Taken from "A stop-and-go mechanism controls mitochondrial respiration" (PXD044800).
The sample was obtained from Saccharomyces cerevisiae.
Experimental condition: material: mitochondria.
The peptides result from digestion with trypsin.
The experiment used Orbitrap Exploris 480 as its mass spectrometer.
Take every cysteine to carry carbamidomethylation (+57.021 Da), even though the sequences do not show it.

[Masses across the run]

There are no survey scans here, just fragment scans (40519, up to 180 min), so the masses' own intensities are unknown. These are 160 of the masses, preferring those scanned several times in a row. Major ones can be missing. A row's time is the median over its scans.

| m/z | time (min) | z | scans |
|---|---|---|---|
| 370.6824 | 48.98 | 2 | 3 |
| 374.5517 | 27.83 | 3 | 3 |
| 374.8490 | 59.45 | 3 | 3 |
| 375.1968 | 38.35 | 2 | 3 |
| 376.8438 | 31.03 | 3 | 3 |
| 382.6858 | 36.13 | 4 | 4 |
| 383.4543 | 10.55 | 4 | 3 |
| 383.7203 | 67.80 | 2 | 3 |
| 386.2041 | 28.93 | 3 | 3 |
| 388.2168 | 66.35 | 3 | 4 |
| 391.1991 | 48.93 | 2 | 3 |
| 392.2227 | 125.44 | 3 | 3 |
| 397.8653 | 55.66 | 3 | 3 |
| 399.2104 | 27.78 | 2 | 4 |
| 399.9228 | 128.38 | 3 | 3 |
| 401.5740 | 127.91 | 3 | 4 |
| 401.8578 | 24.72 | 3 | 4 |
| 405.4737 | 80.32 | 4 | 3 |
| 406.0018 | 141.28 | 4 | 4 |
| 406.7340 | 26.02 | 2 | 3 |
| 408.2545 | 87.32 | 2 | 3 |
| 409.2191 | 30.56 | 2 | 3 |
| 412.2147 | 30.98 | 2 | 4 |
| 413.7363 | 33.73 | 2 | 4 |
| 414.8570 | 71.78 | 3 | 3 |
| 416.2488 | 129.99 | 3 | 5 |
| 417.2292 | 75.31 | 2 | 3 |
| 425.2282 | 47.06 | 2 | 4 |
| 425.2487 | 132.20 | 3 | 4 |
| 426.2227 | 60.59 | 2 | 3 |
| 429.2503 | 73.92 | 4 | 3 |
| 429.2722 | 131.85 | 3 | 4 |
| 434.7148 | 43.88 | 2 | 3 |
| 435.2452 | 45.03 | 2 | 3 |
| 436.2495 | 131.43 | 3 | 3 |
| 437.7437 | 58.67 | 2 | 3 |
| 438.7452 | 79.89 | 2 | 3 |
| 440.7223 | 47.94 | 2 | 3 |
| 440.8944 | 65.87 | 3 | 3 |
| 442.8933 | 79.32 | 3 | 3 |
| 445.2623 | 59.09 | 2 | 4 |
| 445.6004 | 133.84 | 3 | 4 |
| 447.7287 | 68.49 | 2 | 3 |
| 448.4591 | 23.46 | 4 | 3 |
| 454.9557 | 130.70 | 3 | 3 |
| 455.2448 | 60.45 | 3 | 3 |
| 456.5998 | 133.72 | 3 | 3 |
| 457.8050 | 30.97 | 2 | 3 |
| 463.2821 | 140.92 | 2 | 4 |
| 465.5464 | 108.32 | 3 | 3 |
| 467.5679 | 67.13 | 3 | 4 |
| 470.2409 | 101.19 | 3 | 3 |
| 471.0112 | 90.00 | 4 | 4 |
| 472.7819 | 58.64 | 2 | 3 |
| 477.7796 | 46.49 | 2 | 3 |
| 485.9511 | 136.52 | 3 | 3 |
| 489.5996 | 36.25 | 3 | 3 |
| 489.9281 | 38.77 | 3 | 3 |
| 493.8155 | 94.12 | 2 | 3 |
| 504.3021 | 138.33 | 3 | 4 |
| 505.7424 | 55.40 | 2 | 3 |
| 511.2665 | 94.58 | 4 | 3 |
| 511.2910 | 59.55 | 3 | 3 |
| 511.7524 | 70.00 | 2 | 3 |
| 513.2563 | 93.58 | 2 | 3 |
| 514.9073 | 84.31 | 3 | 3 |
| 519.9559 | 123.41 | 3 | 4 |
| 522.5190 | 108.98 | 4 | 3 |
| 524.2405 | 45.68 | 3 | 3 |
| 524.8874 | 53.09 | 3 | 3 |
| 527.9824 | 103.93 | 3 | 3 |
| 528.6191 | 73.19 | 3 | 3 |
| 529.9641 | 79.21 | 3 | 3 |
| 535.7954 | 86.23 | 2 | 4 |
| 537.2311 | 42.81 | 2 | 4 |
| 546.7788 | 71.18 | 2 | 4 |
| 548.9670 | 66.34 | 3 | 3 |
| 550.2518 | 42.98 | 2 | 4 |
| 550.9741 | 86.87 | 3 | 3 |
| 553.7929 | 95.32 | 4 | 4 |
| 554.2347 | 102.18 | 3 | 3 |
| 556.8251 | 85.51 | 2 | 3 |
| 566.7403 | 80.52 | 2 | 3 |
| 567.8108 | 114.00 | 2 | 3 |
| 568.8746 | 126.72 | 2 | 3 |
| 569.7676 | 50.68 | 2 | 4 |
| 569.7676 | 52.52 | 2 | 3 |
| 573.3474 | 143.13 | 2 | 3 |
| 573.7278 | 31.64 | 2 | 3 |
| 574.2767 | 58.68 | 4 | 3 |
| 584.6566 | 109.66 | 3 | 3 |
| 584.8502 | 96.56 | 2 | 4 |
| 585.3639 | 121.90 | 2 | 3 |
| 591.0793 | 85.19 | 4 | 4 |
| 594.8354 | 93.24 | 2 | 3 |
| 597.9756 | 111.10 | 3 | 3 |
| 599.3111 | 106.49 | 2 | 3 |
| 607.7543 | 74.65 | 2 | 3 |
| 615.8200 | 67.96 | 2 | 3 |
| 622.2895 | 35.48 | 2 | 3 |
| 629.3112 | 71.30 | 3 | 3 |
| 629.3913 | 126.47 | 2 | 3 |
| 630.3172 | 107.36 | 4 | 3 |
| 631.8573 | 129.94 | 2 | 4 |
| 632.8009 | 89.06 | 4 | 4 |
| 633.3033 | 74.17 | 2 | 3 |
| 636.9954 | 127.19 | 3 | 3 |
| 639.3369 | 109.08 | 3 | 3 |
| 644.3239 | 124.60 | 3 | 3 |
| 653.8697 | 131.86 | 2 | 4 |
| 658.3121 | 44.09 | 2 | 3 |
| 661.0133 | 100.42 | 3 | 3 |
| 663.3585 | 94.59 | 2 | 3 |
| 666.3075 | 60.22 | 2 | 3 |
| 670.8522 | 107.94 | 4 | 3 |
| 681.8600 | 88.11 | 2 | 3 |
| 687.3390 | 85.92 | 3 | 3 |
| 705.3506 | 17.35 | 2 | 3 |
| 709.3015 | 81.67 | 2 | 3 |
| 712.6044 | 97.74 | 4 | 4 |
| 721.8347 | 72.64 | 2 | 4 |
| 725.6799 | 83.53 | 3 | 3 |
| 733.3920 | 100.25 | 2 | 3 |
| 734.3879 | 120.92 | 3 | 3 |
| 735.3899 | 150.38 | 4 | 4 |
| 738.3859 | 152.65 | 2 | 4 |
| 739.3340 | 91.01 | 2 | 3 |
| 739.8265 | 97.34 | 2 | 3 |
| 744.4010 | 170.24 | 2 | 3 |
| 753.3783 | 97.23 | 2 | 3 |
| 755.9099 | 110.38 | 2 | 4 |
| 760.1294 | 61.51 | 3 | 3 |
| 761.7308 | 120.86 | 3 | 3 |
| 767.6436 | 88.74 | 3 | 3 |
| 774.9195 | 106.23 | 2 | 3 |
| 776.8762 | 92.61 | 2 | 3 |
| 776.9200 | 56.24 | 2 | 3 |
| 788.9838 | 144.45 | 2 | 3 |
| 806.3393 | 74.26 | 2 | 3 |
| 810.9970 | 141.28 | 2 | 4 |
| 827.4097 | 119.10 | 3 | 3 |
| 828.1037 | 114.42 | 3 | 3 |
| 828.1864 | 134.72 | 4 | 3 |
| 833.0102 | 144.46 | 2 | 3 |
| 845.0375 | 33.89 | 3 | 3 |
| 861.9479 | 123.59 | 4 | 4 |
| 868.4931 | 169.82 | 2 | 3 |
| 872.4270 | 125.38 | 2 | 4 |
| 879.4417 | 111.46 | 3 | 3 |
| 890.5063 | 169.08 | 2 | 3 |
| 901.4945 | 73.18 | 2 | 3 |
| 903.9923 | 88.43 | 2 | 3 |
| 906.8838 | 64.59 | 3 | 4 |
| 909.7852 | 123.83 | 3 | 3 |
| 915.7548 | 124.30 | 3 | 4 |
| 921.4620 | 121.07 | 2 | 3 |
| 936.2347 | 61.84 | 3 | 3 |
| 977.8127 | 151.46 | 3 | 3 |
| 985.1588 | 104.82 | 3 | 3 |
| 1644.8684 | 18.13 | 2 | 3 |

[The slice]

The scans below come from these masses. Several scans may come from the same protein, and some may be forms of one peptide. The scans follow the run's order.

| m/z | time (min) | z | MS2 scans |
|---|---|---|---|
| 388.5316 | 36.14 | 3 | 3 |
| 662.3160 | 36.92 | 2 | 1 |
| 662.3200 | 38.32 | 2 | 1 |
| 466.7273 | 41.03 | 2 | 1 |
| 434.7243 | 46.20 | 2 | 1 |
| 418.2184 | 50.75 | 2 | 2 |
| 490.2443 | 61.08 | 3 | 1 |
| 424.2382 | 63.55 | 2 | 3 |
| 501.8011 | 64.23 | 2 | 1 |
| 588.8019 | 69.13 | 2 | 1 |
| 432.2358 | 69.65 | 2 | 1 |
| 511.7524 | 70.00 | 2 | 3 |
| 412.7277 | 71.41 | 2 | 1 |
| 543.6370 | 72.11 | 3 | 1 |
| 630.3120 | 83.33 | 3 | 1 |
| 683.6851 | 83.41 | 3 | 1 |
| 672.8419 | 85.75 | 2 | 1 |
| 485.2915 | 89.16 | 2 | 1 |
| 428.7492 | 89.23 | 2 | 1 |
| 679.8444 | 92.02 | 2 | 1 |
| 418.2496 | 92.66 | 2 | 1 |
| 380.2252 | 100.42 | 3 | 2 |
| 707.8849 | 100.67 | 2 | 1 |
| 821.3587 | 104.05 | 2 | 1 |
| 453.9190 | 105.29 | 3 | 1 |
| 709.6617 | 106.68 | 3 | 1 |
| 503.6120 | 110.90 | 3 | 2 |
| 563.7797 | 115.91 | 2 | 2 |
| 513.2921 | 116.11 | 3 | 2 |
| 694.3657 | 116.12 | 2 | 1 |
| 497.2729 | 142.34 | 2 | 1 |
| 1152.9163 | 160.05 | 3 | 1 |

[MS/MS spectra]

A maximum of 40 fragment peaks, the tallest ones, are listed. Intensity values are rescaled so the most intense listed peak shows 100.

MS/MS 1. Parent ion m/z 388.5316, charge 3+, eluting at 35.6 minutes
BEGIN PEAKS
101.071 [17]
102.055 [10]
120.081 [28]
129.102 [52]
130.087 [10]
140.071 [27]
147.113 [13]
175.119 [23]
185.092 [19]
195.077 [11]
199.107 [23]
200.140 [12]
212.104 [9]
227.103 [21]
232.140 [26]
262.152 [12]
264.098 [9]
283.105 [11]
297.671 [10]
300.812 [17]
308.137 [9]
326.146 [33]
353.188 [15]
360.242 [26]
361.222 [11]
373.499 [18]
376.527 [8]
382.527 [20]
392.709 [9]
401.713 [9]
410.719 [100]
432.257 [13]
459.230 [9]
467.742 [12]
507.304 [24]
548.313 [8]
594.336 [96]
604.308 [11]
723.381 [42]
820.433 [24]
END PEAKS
Top hit: QTNPESFKGR - confident
Ions assigned: 175.119 = y1, 232.140 = y2, 507.304 = y4, 594.336 = y5, 297.671 = y5++, 723.381 = y6, 820.433 = y7, 410.719 = y7++, 467.742 = y8++, 353.188 = y6-H2O++, 401.713 = y7-H2O++, 459.230 = y8-NH3++, 212.104 = b2-H2O, 326.146 = b3-H2O, 101.071 = a1, 382.527 = parent-H2O+++, 199.107 = PE-CO internal, 227.103 = PE internal, 102.055 = imm E, 120.081 = imm F

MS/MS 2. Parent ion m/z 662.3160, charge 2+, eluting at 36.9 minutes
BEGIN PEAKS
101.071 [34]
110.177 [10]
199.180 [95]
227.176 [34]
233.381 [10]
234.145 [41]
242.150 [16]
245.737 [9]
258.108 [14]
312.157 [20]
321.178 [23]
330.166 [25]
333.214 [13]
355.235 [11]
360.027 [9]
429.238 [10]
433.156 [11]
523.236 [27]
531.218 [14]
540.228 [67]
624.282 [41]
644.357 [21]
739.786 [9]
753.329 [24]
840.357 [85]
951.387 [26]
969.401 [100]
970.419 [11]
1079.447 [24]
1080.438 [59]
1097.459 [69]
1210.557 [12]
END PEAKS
Top hit: ILQESETSN[+0.9840]SSK - probable
Ions assigned: 234.145 = y2, 321.178 = y3, 523.236 = y5, 624.282 = y6, 753.329 = y7, 840.357 = y8, 969.401 = y9, 1097.459 = y10, 1210.557 = y11, 227.176 = b2, 355.235 = b3, 951.387 = y9-H2O, 1079.447 = y10-H2O, 1080.438 = y10-NH3, 540.228 = y10-H2O++, 199.180 = a2, 242.150 = LQ internal, 258.108 = QE internal, 433.156 = ETSN[+0.9840] internal, 101.071 = imm Q

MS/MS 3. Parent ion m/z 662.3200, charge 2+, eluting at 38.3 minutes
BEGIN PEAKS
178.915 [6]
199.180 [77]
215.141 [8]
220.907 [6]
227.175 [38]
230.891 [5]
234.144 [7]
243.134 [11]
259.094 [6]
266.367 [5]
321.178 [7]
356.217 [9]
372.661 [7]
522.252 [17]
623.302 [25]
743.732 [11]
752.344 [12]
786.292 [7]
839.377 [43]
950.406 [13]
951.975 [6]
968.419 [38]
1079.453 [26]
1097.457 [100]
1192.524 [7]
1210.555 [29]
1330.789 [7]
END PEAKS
Same precursor as scan 2. A modification may sit on another residue here, which would move the fragments between the two sites. Recurring here: scan 2's b2, y2, y3, y10 and y11.
Top hit: ILQ[+0.9840]ESETSNSSK - confident
Ions assigned: 234.144 = y2, 321.178 = y3, 522.252 = y5, 623.302 = y6, 752.344 = y7, 839.377 = y8, 968.419 = y9, 1097.457 = y10, 1210.555 = y11, 227.175 = b2, 356.217 = b3, 950.406 = y9-H2O, 1079.453 = y10-H2O, 1192.524 = y11-H2O, 199.180 = a2, 215.141 = LQ[+0.9840]-CO internal, 243.134 = LQ[+0.9840] internal, 259.094 = Q[+0.9840]E internal

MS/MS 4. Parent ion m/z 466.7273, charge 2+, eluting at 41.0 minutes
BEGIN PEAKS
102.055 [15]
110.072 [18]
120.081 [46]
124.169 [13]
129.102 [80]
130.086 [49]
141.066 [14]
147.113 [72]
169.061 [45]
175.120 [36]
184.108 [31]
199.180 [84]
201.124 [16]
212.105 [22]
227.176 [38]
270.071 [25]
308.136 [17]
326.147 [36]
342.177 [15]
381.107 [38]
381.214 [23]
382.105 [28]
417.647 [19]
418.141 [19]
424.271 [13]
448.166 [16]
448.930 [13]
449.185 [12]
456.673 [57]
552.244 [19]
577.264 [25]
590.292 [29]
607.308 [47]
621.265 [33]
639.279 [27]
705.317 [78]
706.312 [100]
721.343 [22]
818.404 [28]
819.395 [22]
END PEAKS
Top hit: QT[-18.0106]NPESFK - probable
Ions assigned: 147.113 = y1, 381.214 = y3, 607.308 = y5, 721.343 = y6, 212.105 = b2, 326.147 = b3, 552.244 = b5, 639.279 = b6, 129.102 = y1-H2O, 130.086 = y1-NH3, 590.292 = y5-NH3, 308.136 = b3-H2O, 621.265 = b6-H2O, 184.108 = a2, 102.055 = imm E, 120.081 = imm F

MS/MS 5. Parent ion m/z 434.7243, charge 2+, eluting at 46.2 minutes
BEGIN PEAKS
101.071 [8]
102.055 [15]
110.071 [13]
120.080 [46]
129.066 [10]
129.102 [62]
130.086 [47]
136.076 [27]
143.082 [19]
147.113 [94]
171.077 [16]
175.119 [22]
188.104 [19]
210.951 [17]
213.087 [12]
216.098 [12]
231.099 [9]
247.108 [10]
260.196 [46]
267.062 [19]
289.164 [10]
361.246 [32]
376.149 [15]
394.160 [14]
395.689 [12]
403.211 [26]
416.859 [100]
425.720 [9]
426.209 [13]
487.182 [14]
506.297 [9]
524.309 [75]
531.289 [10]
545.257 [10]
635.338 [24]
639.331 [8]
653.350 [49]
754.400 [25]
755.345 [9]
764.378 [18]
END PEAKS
Top hit: NTEYTLK - confident
Ions assigned: 147.113 = y1, 260.196 = y2, 361.246 = y3, 524.309 = y4, 653.350 = y5, 754.400 = y6, 216.098 = b2, 129.102 = y1-H2O, 130.086 = y1-NH3, 506.297 = y4-H2O, 635.338 = y5-H2O, 188.104 = a2, 425.720 = parent-H2O++, 426.209 = parent-NH3++, 213.087 = TE-H2O internal, 231.099 = TE internal, 376.149 = TEY-H2O internal, 394.160 = TEY internal, 102.055 = imm E, 136.076 = imm Y

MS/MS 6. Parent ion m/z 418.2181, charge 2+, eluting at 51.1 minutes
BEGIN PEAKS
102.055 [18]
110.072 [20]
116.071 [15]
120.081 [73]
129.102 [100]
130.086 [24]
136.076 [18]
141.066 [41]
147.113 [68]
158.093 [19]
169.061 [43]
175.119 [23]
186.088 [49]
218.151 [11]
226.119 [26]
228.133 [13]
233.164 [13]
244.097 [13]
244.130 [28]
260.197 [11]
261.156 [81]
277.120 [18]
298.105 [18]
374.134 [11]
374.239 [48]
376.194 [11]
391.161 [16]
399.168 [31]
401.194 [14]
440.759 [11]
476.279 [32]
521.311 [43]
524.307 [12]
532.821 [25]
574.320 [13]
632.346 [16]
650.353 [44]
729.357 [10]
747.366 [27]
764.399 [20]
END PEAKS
Top hit: ANEFLNK - confident
Ions assigned: 147.113 = y1, 261.156 = y2, 374.239 = y3, 521.311 = y4, 650.353 = y5, 764.399 = y6, 186.088 = b2, 129.102 = y1-H2O, 130.086 = y1-NH3, 244.130 = y2-NH3, 632.346 = y5-H2O, 747.366 = y6-NH3, 169.061 = b2-NH3, 298.105 = b3-NH3, 158.093 = a2, 228.133 = LN internal, 277.120 = EF internal, 391.161 = NEF internal, 102.055 = imm E, 120.081 = imm F

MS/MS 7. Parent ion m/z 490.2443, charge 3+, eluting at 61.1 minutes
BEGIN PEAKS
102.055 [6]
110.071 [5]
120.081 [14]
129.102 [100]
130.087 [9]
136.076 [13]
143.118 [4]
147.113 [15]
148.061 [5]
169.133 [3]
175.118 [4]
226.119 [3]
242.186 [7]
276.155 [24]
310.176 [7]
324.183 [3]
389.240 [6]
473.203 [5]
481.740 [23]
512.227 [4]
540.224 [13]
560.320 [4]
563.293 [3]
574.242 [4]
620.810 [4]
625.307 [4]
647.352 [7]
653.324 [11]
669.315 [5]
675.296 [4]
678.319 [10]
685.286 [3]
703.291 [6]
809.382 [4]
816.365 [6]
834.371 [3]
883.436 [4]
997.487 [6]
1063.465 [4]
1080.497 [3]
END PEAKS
Top hit: IN[+0.9840]DKNTEYTLKE - confident
Ions assigned: 148.061 = y1, 276.155 = y2, 389.240 = y3, 883.436 = y7, 997.487 = y8, 563.293 = y9++, 620.810 = y10++, 678.319 = y11++, 816.365 = b7, 1080.497 = b9, 669.315 = b6-H2O, 1063.465 = b9-NH3, 473.203 = N[+0.9840]DKN internal, 102.055 = imm E, 136.076 = imm Y

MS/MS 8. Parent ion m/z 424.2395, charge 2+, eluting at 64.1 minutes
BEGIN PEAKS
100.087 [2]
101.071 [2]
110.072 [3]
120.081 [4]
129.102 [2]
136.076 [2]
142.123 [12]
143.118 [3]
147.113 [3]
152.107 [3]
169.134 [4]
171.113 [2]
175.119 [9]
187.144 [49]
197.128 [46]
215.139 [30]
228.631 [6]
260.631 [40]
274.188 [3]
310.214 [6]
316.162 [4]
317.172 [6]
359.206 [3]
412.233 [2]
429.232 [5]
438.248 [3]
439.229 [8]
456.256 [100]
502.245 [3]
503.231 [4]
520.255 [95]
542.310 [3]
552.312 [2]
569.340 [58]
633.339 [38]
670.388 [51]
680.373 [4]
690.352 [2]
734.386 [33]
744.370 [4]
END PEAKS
Top hit: ITLPTM[+15.9949]R - likely
Ions assigned: 175.119 = y1, 520.255 = y4, 260.631 = y4++, 633.339 = y5, 317.172 = y5++, 734.386 = y6, 215.139 = b2, 359.206 = y3-CH4SO, 456.256 = y4-CH4SO, 502.245 = y4-H2O, 503.231 = y4-NH3, 228.631 = y4-CH4SO++, 569.340 = y5-CH4SO, 670.388 = y6-CH4SO, 197.128 = b2-H2O, 310.214 = b3-H2O, 187.144 = a2

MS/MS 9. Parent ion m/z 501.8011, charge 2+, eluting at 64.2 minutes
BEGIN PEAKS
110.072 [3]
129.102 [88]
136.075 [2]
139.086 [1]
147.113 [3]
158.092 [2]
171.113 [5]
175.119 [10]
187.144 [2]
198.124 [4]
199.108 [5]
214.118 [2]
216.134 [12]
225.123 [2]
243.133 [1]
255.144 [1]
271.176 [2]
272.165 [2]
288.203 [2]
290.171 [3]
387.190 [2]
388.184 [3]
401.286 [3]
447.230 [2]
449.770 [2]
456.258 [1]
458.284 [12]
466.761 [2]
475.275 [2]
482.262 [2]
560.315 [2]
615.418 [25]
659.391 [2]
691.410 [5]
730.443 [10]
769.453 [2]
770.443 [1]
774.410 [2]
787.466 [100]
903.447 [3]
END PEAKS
Top hit: SKGDLTILR - confident
Ions assigned: 175.119 = y1, 288.203 = y2, 401.286 = y3, 615.418 = y5, 730.443 = y6, 787.466 = y7, 458.284 = y8++, 216.134 = b2, 388.184 = b4, 158.092 = y1-NH3, 271.176 = y2-NH3, 769.453 = y7-H2O, 770.443 = y7-NH3, 449.770 = y8-NH3++, 198.124 = b2-H2O, 199.108 = b2-NH3, 255.144 = b3-H2O, 387.190 = GDLT internal

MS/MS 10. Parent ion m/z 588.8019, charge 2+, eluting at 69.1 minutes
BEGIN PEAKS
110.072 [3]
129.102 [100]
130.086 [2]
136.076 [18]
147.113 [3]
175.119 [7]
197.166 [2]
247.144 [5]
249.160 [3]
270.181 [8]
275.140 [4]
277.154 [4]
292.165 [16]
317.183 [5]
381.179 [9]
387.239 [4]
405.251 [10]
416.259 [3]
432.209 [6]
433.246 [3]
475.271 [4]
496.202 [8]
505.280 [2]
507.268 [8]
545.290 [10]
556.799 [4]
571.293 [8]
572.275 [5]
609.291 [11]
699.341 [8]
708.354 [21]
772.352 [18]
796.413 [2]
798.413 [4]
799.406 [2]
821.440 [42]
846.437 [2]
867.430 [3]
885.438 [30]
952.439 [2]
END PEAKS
Top hit: YKLYLDSM[+15.9949]K - confident
Ions assigned: 147.113 = y1, 381.179 = y3, 496.202 = y4, 609.291 = y5, 772.352 = y6, 885.438 = y7, 507.268 = y8++, 292.165 = b2, 405.251 = b3, 796.413 = b6, 129.102 = y1-H2O, 130.086 = y1-NH3, 317.183 = y3-CH4SO, 432.209 = y4-CH4SO, 545.290 = y5-CH4SO, 708.354 = y6-CH4SO, 821.440 = y7-CH4SO, 867.430 = y7-H2O, 475.271 = y8-CH4SO++, 275.140 = b2-NH3, 387.239 = b3-H2O, 556.799 = parent-CH4SO++, 136.076 = imm Y

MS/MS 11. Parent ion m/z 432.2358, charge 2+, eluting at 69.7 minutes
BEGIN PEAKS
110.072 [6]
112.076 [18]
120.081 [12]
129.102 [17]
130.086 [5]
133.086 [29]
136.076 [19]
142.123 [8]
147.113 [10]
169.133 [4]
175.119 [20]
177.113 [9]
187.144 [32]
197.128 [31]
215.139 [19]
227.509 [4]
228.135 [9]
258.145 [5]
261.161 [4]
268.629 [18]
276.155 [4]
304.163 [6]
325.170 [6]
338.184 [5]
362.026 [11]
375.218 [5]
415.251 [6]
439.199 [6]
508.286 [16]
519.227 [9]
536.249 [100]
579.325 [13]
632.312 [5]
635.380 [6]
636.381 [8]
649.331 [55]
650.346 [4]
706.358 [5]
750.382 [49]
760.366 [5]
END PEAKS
Top hit: ITLPTM[+31.9898]R - probable
Ions assigned: 175.119 = y1, 439.199 = y3, 536.249 = y4, 268.629 = y4++, 649.331 = y5, 325.170 = y5++, 750.382 = y6, 215.139 = b2, 519.227 = y4-NH3, 632.312 = y5-NH3, 197.128 = b2-H2O, 187.144 = a2

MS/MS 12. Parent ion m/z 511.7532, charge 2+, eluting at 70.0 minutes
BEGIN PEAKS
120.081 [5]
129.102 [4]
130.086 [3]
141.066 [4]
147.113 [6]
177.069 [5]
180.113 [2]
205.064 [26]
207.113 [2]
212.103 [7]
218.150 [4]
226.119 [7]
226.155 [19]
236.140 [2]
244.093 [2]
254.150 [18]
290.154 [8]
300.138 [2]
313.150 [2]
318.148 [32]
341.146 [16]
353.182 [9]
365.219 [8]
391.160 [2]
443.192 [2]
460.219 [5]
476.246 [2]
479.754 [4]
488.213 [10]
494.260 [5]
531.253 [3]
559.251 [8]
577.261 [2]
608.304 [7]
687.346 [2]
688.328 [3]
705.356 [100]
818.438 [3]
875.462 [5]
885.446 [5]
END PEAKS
Top hit: M[+15.9949]GIPNEFAK - confident
Ions assigned: 147.113 = y1, 218.150 = y2, 365.219 = y3, 494.260 = y4, 608.304 = y5, 705.356 = y6, 353.182 = y6++, 818.438 = y7, 875.462 = y8, 205.064 = b2, 318.148 = b3, 129.102 = y1-H2O, 130.086 = y1-NH3, 476.246 = y4-H2O, 687.346 = y6-H2O, 688.328 = y6-NH3, 141.066 = b2-CH4SO, 254.150 = b3-CH4SO, 300.138 = b3-H2O, 177.069 = a2, 290.154 = a3, 479.754 = parent-CH4SO++, 212.103 = PN internal, 244.093 = NE internal, 341.146 = PNE internal, 391.160 = NEF internal, 488.213 = PNEF internal, 559.251 = PNEFA internal, 120.081 = imm F

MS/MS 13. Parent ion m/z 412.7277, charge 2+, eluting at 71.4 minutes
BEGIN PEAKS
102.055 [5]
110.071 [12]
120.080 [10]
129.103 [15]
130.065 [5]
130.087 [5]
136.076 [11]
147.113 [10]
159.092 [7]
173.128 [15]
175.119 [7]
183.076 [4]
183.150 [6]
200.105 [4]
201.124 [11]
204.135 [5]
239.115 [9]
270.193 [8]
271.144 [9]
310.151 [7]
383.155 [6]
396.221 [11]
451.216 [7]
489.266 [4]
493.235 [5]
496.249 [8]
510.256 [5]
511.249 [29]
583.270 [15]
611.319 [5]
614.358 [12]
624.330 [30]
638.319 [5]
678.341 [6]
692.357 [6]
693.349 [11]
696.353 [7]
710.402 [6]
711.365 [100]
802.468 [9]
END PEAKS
Top hit: LSLDNIK, carrying a sodium ion in place of a proton (+21.982 Da) at an undetermined site - probable
Ions assigned: 147.113 = y1, 511.249 = y4, 624.330 = y5, 711.365 = y6, 201.124 = b2, 451.216 = b4, 678.341 = b6, 129.103 = y1-H2O, 130.087 = y1-NH3, 493.235 = y4-H2O, 693.349 = y6-H2O, 173.128 = a2

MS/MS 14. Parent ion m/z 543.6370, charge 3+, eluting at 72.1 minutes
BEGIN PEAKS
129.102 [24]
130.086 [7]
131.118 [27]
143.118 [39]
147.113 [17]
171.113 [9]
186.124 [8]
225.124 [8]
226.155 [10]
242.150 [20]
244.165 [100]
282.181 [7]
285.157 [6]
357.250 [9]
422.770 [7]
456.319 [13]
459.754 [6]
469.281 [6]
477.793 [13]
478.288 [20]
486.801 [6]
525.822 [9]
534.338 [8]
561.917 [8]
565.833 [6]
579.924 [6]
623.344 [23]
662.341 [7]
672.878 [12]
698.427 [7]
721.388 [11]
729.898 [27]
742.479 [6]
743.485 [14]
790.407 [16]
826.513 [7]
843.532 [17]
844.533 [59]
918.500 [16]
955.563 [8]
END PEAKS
Top hit: GLNVDLVKQEETRK - confident
Ions assigned: 147.113 = y1, 662.341 = y5, 790.407 = y6, 918.500 = y7, 459.754 = y7++, 565.833 = y9++, 623.344 = y10++, 672.878 = y11++, 729.898 = y12++, 171.113 = b2, 285.157 = b3, 129.102 = y1-H2O, 130.086 = y1-NH3, 721.388 = y12-NH3++, 143.118 = a2

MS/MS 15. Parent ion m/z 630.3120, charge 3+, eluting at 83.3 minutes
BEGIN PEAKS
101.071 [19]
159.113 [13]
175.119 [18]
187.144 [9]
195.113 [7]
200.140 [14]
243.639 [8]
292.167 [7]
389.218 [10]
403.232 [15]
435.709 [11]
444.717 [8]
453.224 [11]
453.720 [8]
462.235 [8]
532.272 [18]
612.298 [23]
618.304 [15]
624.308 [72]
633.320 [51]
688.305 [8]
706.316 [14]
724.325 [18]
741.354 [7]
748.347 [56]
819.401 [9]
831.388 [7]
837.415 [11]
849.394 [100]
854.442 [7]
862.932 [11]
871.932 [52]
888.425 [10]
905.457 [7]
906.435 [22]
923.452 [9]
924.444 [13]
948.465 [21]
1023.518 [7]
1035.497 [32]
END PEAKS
Top hit: unidentified

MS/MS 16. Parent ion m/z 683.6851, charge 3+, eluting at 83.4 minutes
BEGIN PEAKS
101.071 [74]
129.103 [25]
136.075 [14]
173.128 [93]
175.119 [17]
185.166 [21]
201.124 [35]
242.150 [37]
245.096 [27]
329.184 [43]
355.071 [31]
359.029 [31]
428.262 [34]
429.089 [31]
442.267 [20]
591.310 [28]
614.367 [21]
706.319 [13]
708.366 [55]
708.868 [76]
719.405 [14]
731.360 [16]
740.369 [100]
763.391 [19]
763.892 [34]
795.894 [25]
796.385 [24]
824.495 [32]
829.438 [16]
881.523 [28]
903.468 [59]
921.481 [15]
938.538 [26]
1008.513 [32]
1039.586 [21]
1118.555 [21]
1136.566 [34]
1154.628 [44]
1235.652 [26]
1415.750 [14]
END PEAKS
Top hit: SLQLQPM[+15.9949]VQSW[+15.9949]KEISSR - probable
Ions assigned: 175.119 = y1, 591.310 = y5, 719.405 = y6, 921.481 = y7, 1008.513 = y8, 1136.566 = y9, 1235.652 = y10, 740.369 = y12++, 201.124 = b2, 329.184 = b3, 442.267 = b4, 903.468 = y7-H2O, 1118.555 = y9-H2O, 708.366 = y12-CH4SO++, 731.360 = y12-H2O++, 795.894 = y13-NH3++, 173.128 = a2, 242.150 = LQ internal, 245.096 = PM[+15.9949] internal, 101.071 = imm Q, 708.868 = y12-CH4SO++ 13C

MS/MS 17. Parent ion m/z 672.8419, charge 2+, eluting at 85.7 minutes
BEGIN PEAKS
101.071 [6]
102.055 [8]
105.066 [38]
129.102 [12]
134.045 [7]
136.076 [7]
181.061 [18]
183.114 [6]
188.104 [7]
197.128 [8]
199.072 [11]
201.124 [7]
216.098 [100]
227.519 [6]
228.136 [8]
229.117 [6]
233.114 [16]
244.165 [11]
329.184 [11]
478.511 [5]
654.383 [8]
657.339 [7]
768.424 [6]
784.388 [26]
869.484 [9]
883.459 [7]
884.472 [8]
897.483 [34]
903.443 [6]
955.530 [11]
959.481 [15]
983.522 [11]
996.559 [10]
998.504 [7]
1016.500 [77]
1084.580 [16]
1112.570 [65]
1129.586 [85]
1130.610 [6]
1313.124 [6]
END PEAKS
Top hit: SQLGDRLNVEVD - confident
Ions assigned: 134.045 = y1, 233.114 = y2, 959.481 = y8, 1016.500 = y9, 1129.586 = y10, 216.098 = b2, 329.184 = b3, 657.339 = b6, 983.522 = b9, 1112.570 = b10, 199.072 = b2-NH3, 188.104 = a2, 955.530 = a9, 1084.580 = a10, 201.124 = VE-CO internal, 228.136 = LN internal, 229.117 = VE internal, 101.071 = imm Q, 102.055 = imm E

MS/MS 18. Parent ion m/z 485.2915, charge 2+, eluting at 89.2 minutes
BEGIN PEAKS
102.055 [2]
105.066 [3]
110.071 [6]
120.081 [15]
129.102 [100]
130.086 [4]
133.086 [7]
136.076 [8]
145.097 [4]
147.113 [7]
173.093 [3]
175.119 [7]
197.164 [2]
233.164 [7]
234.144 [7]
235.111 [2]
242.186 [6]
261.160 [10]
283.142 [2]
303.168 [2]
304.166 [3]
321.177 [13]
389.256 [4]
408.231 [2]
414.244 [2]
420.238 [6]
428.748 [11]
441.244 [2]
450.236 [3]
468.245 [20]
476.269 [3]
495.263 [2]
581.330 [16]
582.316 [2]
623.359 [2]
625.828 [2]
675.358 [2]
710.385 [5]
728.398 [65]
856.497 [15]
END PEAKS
Top hit: IKFIFSSK - confident
Ions assigned: 147.113 = y1, 234.144 = y2, 321.177 = y3, 468.245 = y4, 581.330 = y5, 728.398 = y6, 856.497 = y7, 428.748 = y7++, 242.186 = b2, 389.256 = b3, 129.102 = y1-H2O, 130.086 = y1-NH3, 303.168 = y3-H2O, 450.236 = y4-H2O, 710.385 = y6-H2O, 420.238 = y7-NH3++, 233.164 = FI-CO internal, 261.160 = FI internal, 408.231 = FIF internal, 495.263 = FIFS internal, 120.081 = imm F

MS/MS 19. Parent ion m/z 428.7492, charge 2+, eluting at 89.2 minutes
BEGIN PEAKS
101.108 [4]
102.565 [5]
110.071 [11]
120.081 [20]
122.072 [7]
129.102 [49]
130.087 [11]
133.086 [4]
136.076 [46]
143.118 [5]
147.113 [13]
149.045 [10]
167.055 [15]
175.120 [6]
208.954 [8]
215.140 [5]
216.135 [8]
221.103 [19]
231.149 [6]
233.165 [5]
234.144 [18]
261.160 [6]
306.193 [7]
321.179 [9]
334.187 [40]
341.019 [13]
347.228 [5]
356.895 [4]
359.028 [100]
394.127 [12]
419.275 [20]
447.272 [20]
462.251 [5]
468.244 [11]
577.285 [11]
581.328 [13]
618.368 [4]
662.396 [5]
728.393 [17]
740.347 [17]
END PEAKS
Compared with scan 18, the neutral mass is about 113.08 Da lighter. The peaks in common include that scan's y1, y2, y3, y4, y5 and y6.
Top hit: KFIFSSK - confident
Ions assigned: 147.113 = y1, 234.144 = y2, 321.179 = y3, 468.244 = y4, 581.328 = y5, 728.393 = y6, 129.102 = y1-H2O, 130.087 = y1-NH3, 216.135 = y2-H2O, 101.108 = a1, 120.081 = imm F

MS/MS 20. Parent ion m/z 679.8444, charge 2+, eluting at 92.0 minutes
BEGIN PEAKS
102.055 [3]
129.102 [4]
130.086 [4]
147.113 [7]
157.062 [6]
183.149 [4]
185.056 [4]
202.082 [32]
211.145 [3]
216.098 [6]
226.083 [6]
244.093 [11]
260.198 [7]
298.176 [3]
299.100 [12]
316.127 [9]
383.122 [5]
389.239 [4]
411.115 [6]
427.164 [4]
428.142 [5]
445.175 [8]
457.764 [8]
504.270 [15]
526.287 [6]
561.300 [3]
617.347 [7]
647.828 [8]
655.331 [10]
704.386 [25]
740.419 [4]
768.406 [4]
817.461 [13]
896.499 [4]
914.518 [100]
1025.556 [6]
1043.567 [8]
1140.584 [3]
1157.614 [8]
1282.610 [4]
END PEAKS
Top hit: SNNEPLSIDELK - confident
Ions assigned: 147.113 = y1, 260.198 = y2, 389.239 = y3, 504.270 = y4, 617.347 = y5, 704.386 = y6, 817.461 = y7, 914.518 = y8, 457.764 = y8++, 1043.567 = y9, 1157.614 = y10, 202.082 = b2, 316.127 = b3, 445.175 = b4, 129.102 = y1-H2O, 130.086 = y1-NH3, 896.499 = y8-H2O, 1025.556 = y9-H2O, 1140.584 = y10-NH3, 185.056 = b2-NH3, 299.100 = b3-NH3, 427.164 = b4-H2O, 428.142 = b4-NH3, 183.149 = PL-CO internal, 211.145 = PL internal, 216.098 = NE-CO internal, 226.083 = NE-H2O internal, 244.093 = NE internal, 298.176 = PLS internal, 526.287 = PLSID internal, 655.331 = PLSIDE internal, 102.055 = imm E

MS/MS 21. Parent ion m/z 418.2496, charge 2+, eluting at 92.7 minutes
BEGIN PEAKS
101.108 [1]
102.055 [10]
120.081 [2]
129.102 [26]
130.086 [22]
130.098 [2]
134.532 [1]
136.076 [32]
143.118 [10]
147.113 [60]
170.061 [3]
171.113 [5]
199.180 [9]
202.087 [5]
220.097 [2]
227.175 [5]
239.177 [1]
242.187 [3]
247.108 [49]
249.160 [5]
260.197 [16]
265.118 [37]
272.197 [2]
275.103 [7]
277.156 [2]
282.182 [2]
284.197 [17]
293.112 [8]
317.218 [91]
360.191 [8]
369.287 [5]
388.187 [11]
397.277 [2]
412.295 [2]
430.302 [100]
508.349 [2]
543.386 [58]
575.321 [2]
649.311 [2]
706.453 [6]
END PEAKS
Top hit: EYILGLK - confident
Ions assigned: 147.113 = y1, 260.197 = y2, 317.218 = y3, 430.302 = y4, 543.386 = y5, 272.197 = y5++, 706.453 = y6, 293.112 = b2, 129.102 = y1-H2O, 130.086 = y1-NH3, 242.187 = y2-H2O, 275.103 = b2-H2O, 388.187 = b3-H2O, 102.055 = a1, 265.118 = a2, 143.118 = LG-CO internal, 171.113 = LG internal, 199.180 = IL-CO internal, 227.175 = IL internal, 249.160 = YI-CO internal, 277.156 = YI internal, 284.197 = ILG internal, 101.108 = imm K, 136.076 = imm Y

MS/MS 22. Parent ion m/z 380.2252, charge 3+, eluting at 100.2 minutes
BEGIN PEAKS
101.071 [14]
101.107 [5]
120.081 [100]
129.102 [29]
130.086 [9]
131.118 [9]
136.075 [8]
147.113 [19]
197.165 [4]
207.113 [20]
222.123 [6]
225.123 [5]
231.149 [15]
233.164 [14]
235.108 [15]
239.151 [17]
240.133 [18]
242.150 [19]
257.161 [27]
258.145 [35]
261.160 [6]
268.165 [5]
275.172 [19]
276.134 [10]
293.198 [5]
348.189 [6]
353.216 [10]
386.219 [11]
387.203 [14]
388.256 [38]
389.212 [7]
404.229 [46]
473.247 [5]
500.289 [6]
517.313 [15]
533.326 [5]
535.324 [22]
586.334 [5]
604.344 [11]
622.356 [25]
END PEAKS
Top hit: KQFLSFLQK - confident
Ions assigned: 147.113 = y1, 275.172 = y2, 388.256 = y3, 535.324 = y4, 268.165 = y4++, 622.356 = y5, 257.161 = b2, 404.229 = b3, 517.313 = b4, 604.344 = b5, 129.102 = y1-H2O, 130.086 = y1-NH3, 258.145 = y2-NH3, 239.151 = b2-H2O, 240.133 = b2-NH3, 120.081 = b2-H2O++, 386.219 = b3-H2O, 387.203 = b3-NH3, 500.289 = b4-NH3, 586.334 = b5-H2O, 101.107 = a1, 207.113 = SF-CO internal, 233.164 = FL-CO internal, 235.108 = SF internal, 242.150 = LQ internal, 261.160 = FL internal, 276.134 = QF internal, 348.189 = FLS internal, 101.071 = imm Q

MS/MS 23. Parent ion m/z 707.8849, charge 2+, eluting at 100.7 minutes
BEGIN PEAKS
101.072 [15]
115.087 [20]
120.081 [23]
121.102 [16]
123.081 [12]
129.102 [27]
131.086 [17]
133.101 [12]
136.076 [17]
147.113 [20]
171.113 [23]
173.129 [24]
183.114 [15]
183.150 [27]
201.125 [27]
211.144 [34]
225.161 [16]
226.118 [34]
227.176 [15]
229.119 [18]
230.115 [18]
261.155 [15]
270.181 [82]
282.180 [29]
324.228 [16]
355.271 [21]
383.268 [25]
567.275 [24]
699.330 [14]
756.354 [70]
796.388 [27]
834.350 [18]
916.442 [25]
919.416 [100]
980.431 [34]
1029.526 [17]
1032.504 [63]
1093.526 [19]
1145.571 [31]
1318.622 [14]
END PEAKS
Top hit: LGVLLYGSSYTNK - confident
Ions assigned: 147.113 = y1, 261.155 = y2, 699.330 = y6, 756.354 = y7, 919.416 = y8, 1032.504 = y9, 1145.571 = y10, 171.113 = b2, 270.181 = b3, 383.268 = b4, 129.102 = y1-H2O, 355.271 = a4, 227.176 = LL internal, 136.076 = imm Y

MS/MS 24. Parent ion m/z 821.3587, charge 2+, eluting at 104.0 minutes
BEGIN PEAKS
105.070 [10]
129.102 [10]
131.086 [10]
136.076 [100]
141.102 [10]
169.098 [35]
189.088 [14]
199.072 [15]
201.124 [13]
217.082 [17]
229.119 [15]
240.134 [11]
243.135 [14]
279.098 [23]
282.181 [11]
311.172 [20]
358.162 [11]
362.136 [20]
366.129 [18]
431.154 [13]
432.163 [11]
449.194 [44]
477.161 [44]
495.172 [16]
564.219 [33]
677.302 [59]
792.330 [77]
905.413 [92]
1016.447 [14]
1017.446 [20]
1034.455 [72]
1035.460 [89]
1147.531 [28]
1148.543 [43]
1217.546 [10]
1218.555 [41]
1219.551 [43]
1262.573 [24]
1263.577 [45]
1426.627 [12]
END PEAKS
Top hit: ESYDLELDIDNCR - confident
Ions assigned: 449.194 = y3, 564.219 = y4, 677.302 = y5, 792.330 = y6, 905.413 = y7, 1034.455 = y8, 1147.531 = y9, 1262.573 = y10, 217.082 = b2, 495.172 = b4, 432.163 = y3-NH3, 1016.447 = y8-H2O, 199.072 = b2-H2O, 362.136 = b3-H2O, 477.161 = b4-H2O, 189.088 = a2, 201.124 = DL-CO internal, 229.119 = DL internal, 243.135 = LE internal, 279.098 = YD internal, 358.162 = DLE internal, 366.129 = SYD internal, 136.076 = imm Y, 1035.460 = y8 13C

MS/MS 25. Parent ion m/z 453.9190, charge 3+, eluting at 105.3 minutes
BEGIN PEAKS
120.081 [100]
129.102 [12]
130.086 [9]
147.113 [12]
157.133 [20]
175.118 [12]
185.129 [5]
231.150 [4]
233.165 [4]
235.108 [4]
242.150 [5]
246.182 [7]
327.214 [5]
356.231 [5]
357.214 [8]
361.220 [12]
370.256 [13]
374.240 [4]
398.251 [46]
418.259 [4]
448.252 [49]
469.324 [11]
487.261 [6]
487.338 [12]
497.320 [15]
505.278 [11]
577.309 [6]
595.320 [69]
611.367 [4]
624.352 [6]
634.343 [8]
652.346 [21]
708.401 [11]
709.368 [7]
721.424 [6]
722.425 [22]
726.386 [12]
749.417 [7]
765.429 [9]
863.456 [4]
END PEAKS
Top hit: KFQTFIFSSVR - confident
Ions assigned: 175.118 = y1, 361.220 = y3, 448.252 = y4, 595.320 = y5, 708.401 = y6, 505.278 = b4, 652.346 = b5, 765.429 = b6, 577.309 = y5-H2O, 624.352 = a5, 235.108 = FS internal, 120.081 = imm F
Likely interfering peptide: RGLAVNDFLQVK, charge 3, m/z 453.93; its peaks: 147.113 = y1, 246.182 = y2, 327.214 = b3, 374.240 = y3, 398.251 = b4, 497.320 = b5, 611.367 = b6, 726.386 = b7, 749.417 = y6, 863.456 = y7

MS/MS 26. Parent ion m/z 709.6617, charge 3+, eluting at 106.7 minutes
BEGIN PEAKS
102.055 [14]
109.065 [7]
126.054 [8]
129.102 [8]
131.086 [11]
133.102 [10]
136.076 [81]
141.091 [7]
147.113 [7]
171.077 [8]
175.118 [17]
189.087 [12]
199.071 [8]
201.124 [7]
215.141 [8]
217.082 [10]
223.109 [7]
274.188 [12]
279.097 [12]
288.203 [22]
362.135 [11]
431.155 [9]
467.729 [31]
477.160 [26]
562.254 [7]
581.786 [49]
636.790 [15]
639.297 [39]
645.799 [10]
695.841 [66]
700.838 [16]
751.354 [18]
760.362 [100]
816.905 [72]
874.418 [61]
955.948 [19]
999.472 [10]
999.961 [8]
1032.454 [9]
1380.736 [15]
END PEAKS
Top hit: ESYDLELDIDNCRSELR - confident
Ions assigned: 175.118 = y1, 288.203 = y2, 467.729 = y7++, 581.786 = y9++, 639.297 = y10++, 695.841 = y11++, 760.362 = y12++, 816.905 = y13++, 874.418 = y14++, 955.948 = y15++, 999.472 = y16++, 217.082 = b2, 1032.454 = y8-NH3, 751.354 = y12-H2O++, 199.071 = b2-H2O, 362.135 = b3-H2O, 477.160 = b4-H2O, 102.055 = a1, 189.087 = a2, 279.097 = YD internal, 136.076 = imm Y

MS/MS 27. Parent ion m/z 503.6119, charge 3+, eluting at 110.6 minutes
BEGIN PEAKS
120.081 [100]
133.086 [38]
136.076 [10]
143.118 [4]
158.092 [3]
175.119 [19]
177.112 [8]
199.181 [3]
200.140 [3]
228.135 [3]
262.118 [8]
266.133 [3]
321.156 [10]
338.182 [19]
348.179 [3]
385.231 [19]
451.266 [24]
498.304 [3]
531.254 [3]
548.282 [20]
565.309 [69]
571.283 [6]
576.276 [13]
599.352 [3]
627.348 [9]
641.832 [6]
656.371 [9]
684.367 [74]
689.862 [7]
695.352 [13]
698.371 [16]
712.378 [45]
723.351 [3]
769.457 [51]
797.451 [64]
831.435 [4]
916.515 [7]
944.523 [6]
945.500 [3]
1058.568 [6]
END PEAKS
Top hit: ILRDEGLFNLYR - confident
Ions assigned: 175.119 = y1, 338.182 = y2, 451.266 = y3, 565.309 = y4, 712.378 = y5, 641.832 = y10++, 698.371 = y11++, 498.304 = b4, 627.348 = b5, 684.367 = b6, 797.451 = b7, 944.523 = b8, 1058.568 = b9, 158.092 = y1-NH3, 321.156 = y2-NH3, 548.282 = y4-NH3, 695.352 = y5-NH3, 348.179 = y5-NH3++, 689.862 = y11-NH3++, 199.181 = a2, 599.352 = a5, 656.371 = a6, 769.457 = a7, 200.140 = NL-CO internal, 228.135 = NL internal, 262.118 = FN internal, 120.081 = imm F, 136.076 = imm Y

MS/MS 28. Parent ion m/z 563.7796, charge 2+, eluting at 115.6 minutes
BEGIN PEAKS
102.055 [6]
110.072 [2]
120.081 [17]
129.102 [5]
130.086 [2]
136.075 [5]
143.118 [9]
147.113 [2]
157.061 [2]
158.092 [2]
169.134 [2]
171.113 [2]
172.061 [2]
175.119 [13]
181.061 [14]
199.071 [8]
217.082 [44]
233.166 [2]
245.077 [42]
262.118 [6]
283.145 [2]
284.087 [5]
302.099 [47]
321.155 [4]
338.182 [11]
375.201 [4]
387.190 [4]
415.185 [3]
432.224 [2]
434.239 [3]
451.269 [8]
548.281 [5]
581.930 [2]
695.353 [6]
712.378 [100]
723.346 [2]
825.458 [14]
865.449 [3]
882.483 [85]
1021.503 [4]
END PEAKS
Against scan 27, this peptide measures about 382.27 Da lighter. Recurring here: scan 27's y1, y2, y3 and y5. Shifted by that mass: scan 27's b5 to 245.077 (b2 here), b6 to 302.099 (b3 here), b7 to 415.185 (b4 here).
Top hit: DEGLFNLYR - confident
Ions assigned: 175.119 = y1, 338.182 = y2, 451.269 = y3, 712.378 = y5, 825.458 = y6, 882.483 = y7, 245.077 = b2, 302.099 = b3, 415.185 = b4, 158.092 = y1-NH3, 321.155 = y2-NH3, 434.239 = y3-NH3, 548.281 = y4-NH3, 695.353 = y5-NH3, 865.449 = y7-NH3, 284.087 = b3-H2O, 217.082 = a2, 387.190 = a4, 143.118 = GL-CO internal, 171.113 = GL internal, 262.118 = FN internal, 375.201 = LFN internal, 432.224 = GLFN internal, 102.055 = imm E, 120.081 = imm F, 136.075 = imm Y

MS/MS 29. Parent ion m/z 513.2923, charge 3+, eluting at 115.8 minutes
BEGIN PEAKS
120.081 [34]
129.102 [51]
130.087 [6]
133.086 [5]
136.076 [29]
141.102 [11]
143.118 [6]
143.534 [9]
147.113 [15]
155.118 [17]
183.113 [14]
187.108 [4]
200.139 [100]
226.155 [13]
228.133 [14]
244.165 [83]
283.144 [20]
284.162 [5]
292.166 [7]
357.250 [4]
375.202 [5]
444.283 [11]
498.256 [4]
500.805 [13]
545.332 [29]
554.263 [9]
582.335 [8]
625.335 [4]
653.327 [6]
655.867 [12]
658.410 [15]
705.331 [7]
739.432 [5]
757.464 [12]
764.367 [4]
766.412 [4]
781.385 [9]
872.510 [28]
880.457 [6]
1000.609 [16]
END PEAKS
Top hit: NIFYKDVLTSLPK - confident
Ions assigned: 147.113 = y1, 244.165 = y2, 357.250 = y3, 444.283 = y4, 545.332 = y5, 658.410 = y6, 872.510 = y8, 1000.609 = y9, 500.805 = y9++, 582.335 = y10++, 655.867 = y11++, 228.133 = b2, 375.202 = b3, 781.385 = b6, 880.457 = b7, 129.102 = y1-H2O, 130.087 = y1-NH3, 226.155 = y2-H2O, 764.367 = b6-NH3, 200.139 = a2, 292.166 = YK internal, 554.263 = FYKD internal, 120.081 = imm F, 136.076 = imm Y

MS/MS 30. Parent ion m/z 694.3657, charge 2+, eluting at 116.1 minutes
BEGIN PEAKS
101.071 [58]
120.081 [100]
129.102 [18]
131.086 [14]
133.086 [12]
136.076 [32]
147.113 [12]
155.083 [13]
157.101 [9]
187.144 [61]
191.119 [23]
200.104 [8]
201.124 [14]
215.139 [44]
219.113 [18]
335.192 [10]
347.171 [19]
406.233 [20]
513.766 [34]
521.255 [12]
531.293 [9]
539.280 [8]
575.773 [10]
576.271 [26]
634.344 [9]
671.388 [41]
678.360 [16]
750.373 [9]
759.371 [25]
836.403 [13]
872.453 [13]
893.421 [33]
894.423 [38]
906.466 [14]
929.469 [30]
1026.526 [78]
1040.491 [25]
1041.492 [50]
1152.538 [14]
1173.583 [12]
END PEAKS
Top hit: TLFPGLGYAASYK - confident
Ions assigned: 147.113 = y1, 539.280 = y5, 759.371 = y7, 872.453 = y8, 929.469 = y9, 1026.526 = y10, 513.766 = y10++, 1173.583 = y11, 215.139 = b2, 129.102 = y1-H2O, 187.144 = a2, 155.083 = PG internal, 120.081 = imm F, 136.076 = imm Y

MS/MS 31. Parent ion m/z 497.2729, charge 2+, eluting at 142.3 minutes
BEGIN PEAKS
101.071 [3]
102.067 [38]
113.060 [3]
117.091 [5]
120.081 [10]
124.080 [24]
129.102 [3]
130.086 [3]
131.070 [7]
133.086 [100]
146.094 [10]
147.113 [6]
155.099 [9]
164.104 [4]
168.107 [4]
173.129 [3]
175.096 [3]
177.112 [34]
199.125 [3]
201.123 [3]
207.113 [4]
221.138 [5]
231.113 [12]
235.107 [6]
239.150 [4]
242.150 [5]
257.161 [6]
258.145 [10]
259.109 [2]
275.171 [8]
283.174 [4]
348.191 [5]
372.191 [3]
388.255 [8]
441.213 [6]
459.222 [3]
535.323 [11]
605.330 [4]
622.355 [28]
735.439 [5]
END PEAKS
Relative to scan 22, the neutral mass is about 145.12 Da lighter. Recurring here: scan 22's y1, y2, y3, y4 and y5. Shifted by that mass: that scan's b3 to 259.109 (b2 here), b4 to 372.191 (b3 here), b5 to 459.222 (b4 here).
Top hit: [-17.0265]-QFLSFLQK - confident
Ions assigned: 147.113 = y1, 275.171 = y2, 388.255 = y3, 535.323 = y4, 622.355 = y5, 735.439 = y6, 259.109 = b2, 372.191 = b3, 459.222 = b4, 129.102 = y1-H2O, 130.086 = y1-NH3, 257.161 = y2-H2O, 258.145 = y2-NH3, 605.330 = y5-NH3, 441.213 = b4-H2O, 231.113 = a2, 348.191 = FLS internal, 101.071 = imm Q, 120.081 = imm F

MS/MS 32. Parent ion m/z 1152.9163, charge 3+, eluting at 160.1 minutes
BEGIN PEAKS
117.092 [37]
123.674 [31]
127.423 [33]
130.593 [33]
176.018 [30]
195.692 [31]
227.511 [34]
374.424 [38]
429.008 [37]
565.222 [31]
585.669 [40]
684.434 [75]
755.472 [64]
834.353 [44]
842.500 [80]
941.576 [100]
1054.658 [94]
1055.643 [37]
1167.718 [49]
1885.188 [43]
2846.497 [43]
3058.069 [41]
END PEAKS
Top hit: DYSQATWSQNFISSIVGACSSLIVSAPLDVIK - possible
Ions assigned: 684.434 = y6, 755.472 = y7, 842.500 = y8, 941.576 = y9, 1054.658 = y10, 1167.718 = y11, 565.222 = b5, 834.353 = b7-H2O

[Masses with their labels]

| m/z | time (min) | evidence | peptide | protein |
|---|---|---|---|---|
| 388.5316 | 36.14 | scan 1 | QTNPESFKGR | GGC1 |
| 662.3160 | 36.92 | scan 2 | ILQESETSN[+0.9840]SSK | MRX9 |
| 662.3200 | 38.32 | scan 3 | ILQ[+0.9840]ESETSNSSK | MRX9 |
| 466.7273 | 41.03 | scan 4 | QT[-18.0106]NPESFK | GGC1 |
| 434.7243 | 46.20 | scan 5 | NTEYTLK | MRX9 |
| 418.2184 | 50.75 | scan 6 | ANEFLNK | GGC1 |
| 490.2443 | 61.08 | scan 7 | IN[+0.9840]DKNTEYTLKE | MRX9 |
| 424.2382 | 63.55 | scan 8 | ITLPTM[+15.9949]R (uncertain) | MRX9, if the peptide is right |
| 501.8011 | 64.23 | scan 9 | SKGDLTILR | MRPL49 |
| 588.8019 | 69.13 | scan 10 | YKLYLDSM[+15.9949]K | MRX9 |
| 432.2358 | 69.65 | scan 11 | ITLPTM[+31.9898]R | MRX9 |
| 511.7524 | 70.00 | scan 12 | M[+15.9949]GIPNEFAK | MRX9 |
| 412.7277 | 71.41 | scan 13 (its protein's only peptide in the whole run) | LSLDNIK with a sodium ion in place of a proton (+21.982 Da); the site is not settled | PRP5 (rests on one peptide) |
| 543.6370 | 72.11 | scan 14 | GLNVDLVKQEETRK | MRX9 |
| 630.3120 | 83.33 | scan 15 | unassigned | - |
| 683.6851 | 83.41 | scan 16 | SLQLQPM[+15.9949]VQSW[+15.9949]KEISSR | MRX9 |
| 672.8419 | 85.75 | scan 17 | SQLGDRLNVEVD | - |
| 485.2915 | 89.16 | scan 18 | IKFIFSSK | MRX9 |
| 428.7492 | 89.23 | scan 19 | KFIFSSK | MRX9 |
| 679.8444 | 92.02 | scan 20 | SNNEPLSIDELK | NAM9 |
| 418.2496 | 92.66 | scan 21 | EYILGLK | GGC1 |
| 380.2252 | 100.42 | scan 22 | KQFLSFLQK | MRX9 |
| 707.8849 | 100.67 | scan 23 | LGVLLYGSSYTNK | MRS2 |
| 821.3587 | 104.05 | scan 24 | ESYDLELDIDNCR | MRX9 |
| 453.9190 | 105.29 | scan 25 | KFQTFIFSSVR | MRX9 |
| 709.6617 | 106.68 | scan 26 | ESYDLELDIDNCRSELR | MRX9 |
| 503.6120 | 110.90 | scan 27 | ILRDEGLFNLYR | GGC1 |
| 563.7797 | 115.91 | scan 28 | DEGLFNLYR | GGC1 |
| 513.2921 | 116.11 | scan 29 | NIFYKDVLTSLPK | MRX9 |
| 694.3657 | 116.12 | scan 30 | TLFPGLGYAASYK | GGC1 |
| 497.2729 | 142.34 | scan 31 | [-17.0265]-QFLSFLQK | MRX9 |
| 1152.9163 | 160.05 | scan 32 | DYSQATWSQNFISSIVGACSSLIVSAPLDVIK (uncertain) | GGC1, if the peptide is right |

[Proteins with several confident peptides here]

- Scans 1, 4, 6, 21, 27, 28 and 30: 7 peptides of Mitochondrial GTP/GDP carrier protein 1 (GGC1, P38988). These scans cover residues 70-82, 96-102, 147-156, 161-172 and 197-203 of its 300 residues. Scan 32 may belong here too.
- Scans 2, 3, 5, 7, 10, 11, 12, 14, 16, 18, 19, 22, 24, 25, 26, 29 and 31: 16 peptides of MIOREX complex component 9 (MRX9, Q07349). These scans cover residues 106-113, 178-190, 195-249, 277-313, 359-370 and 409-420 of its 420 residues. Scan 8 may belong here too.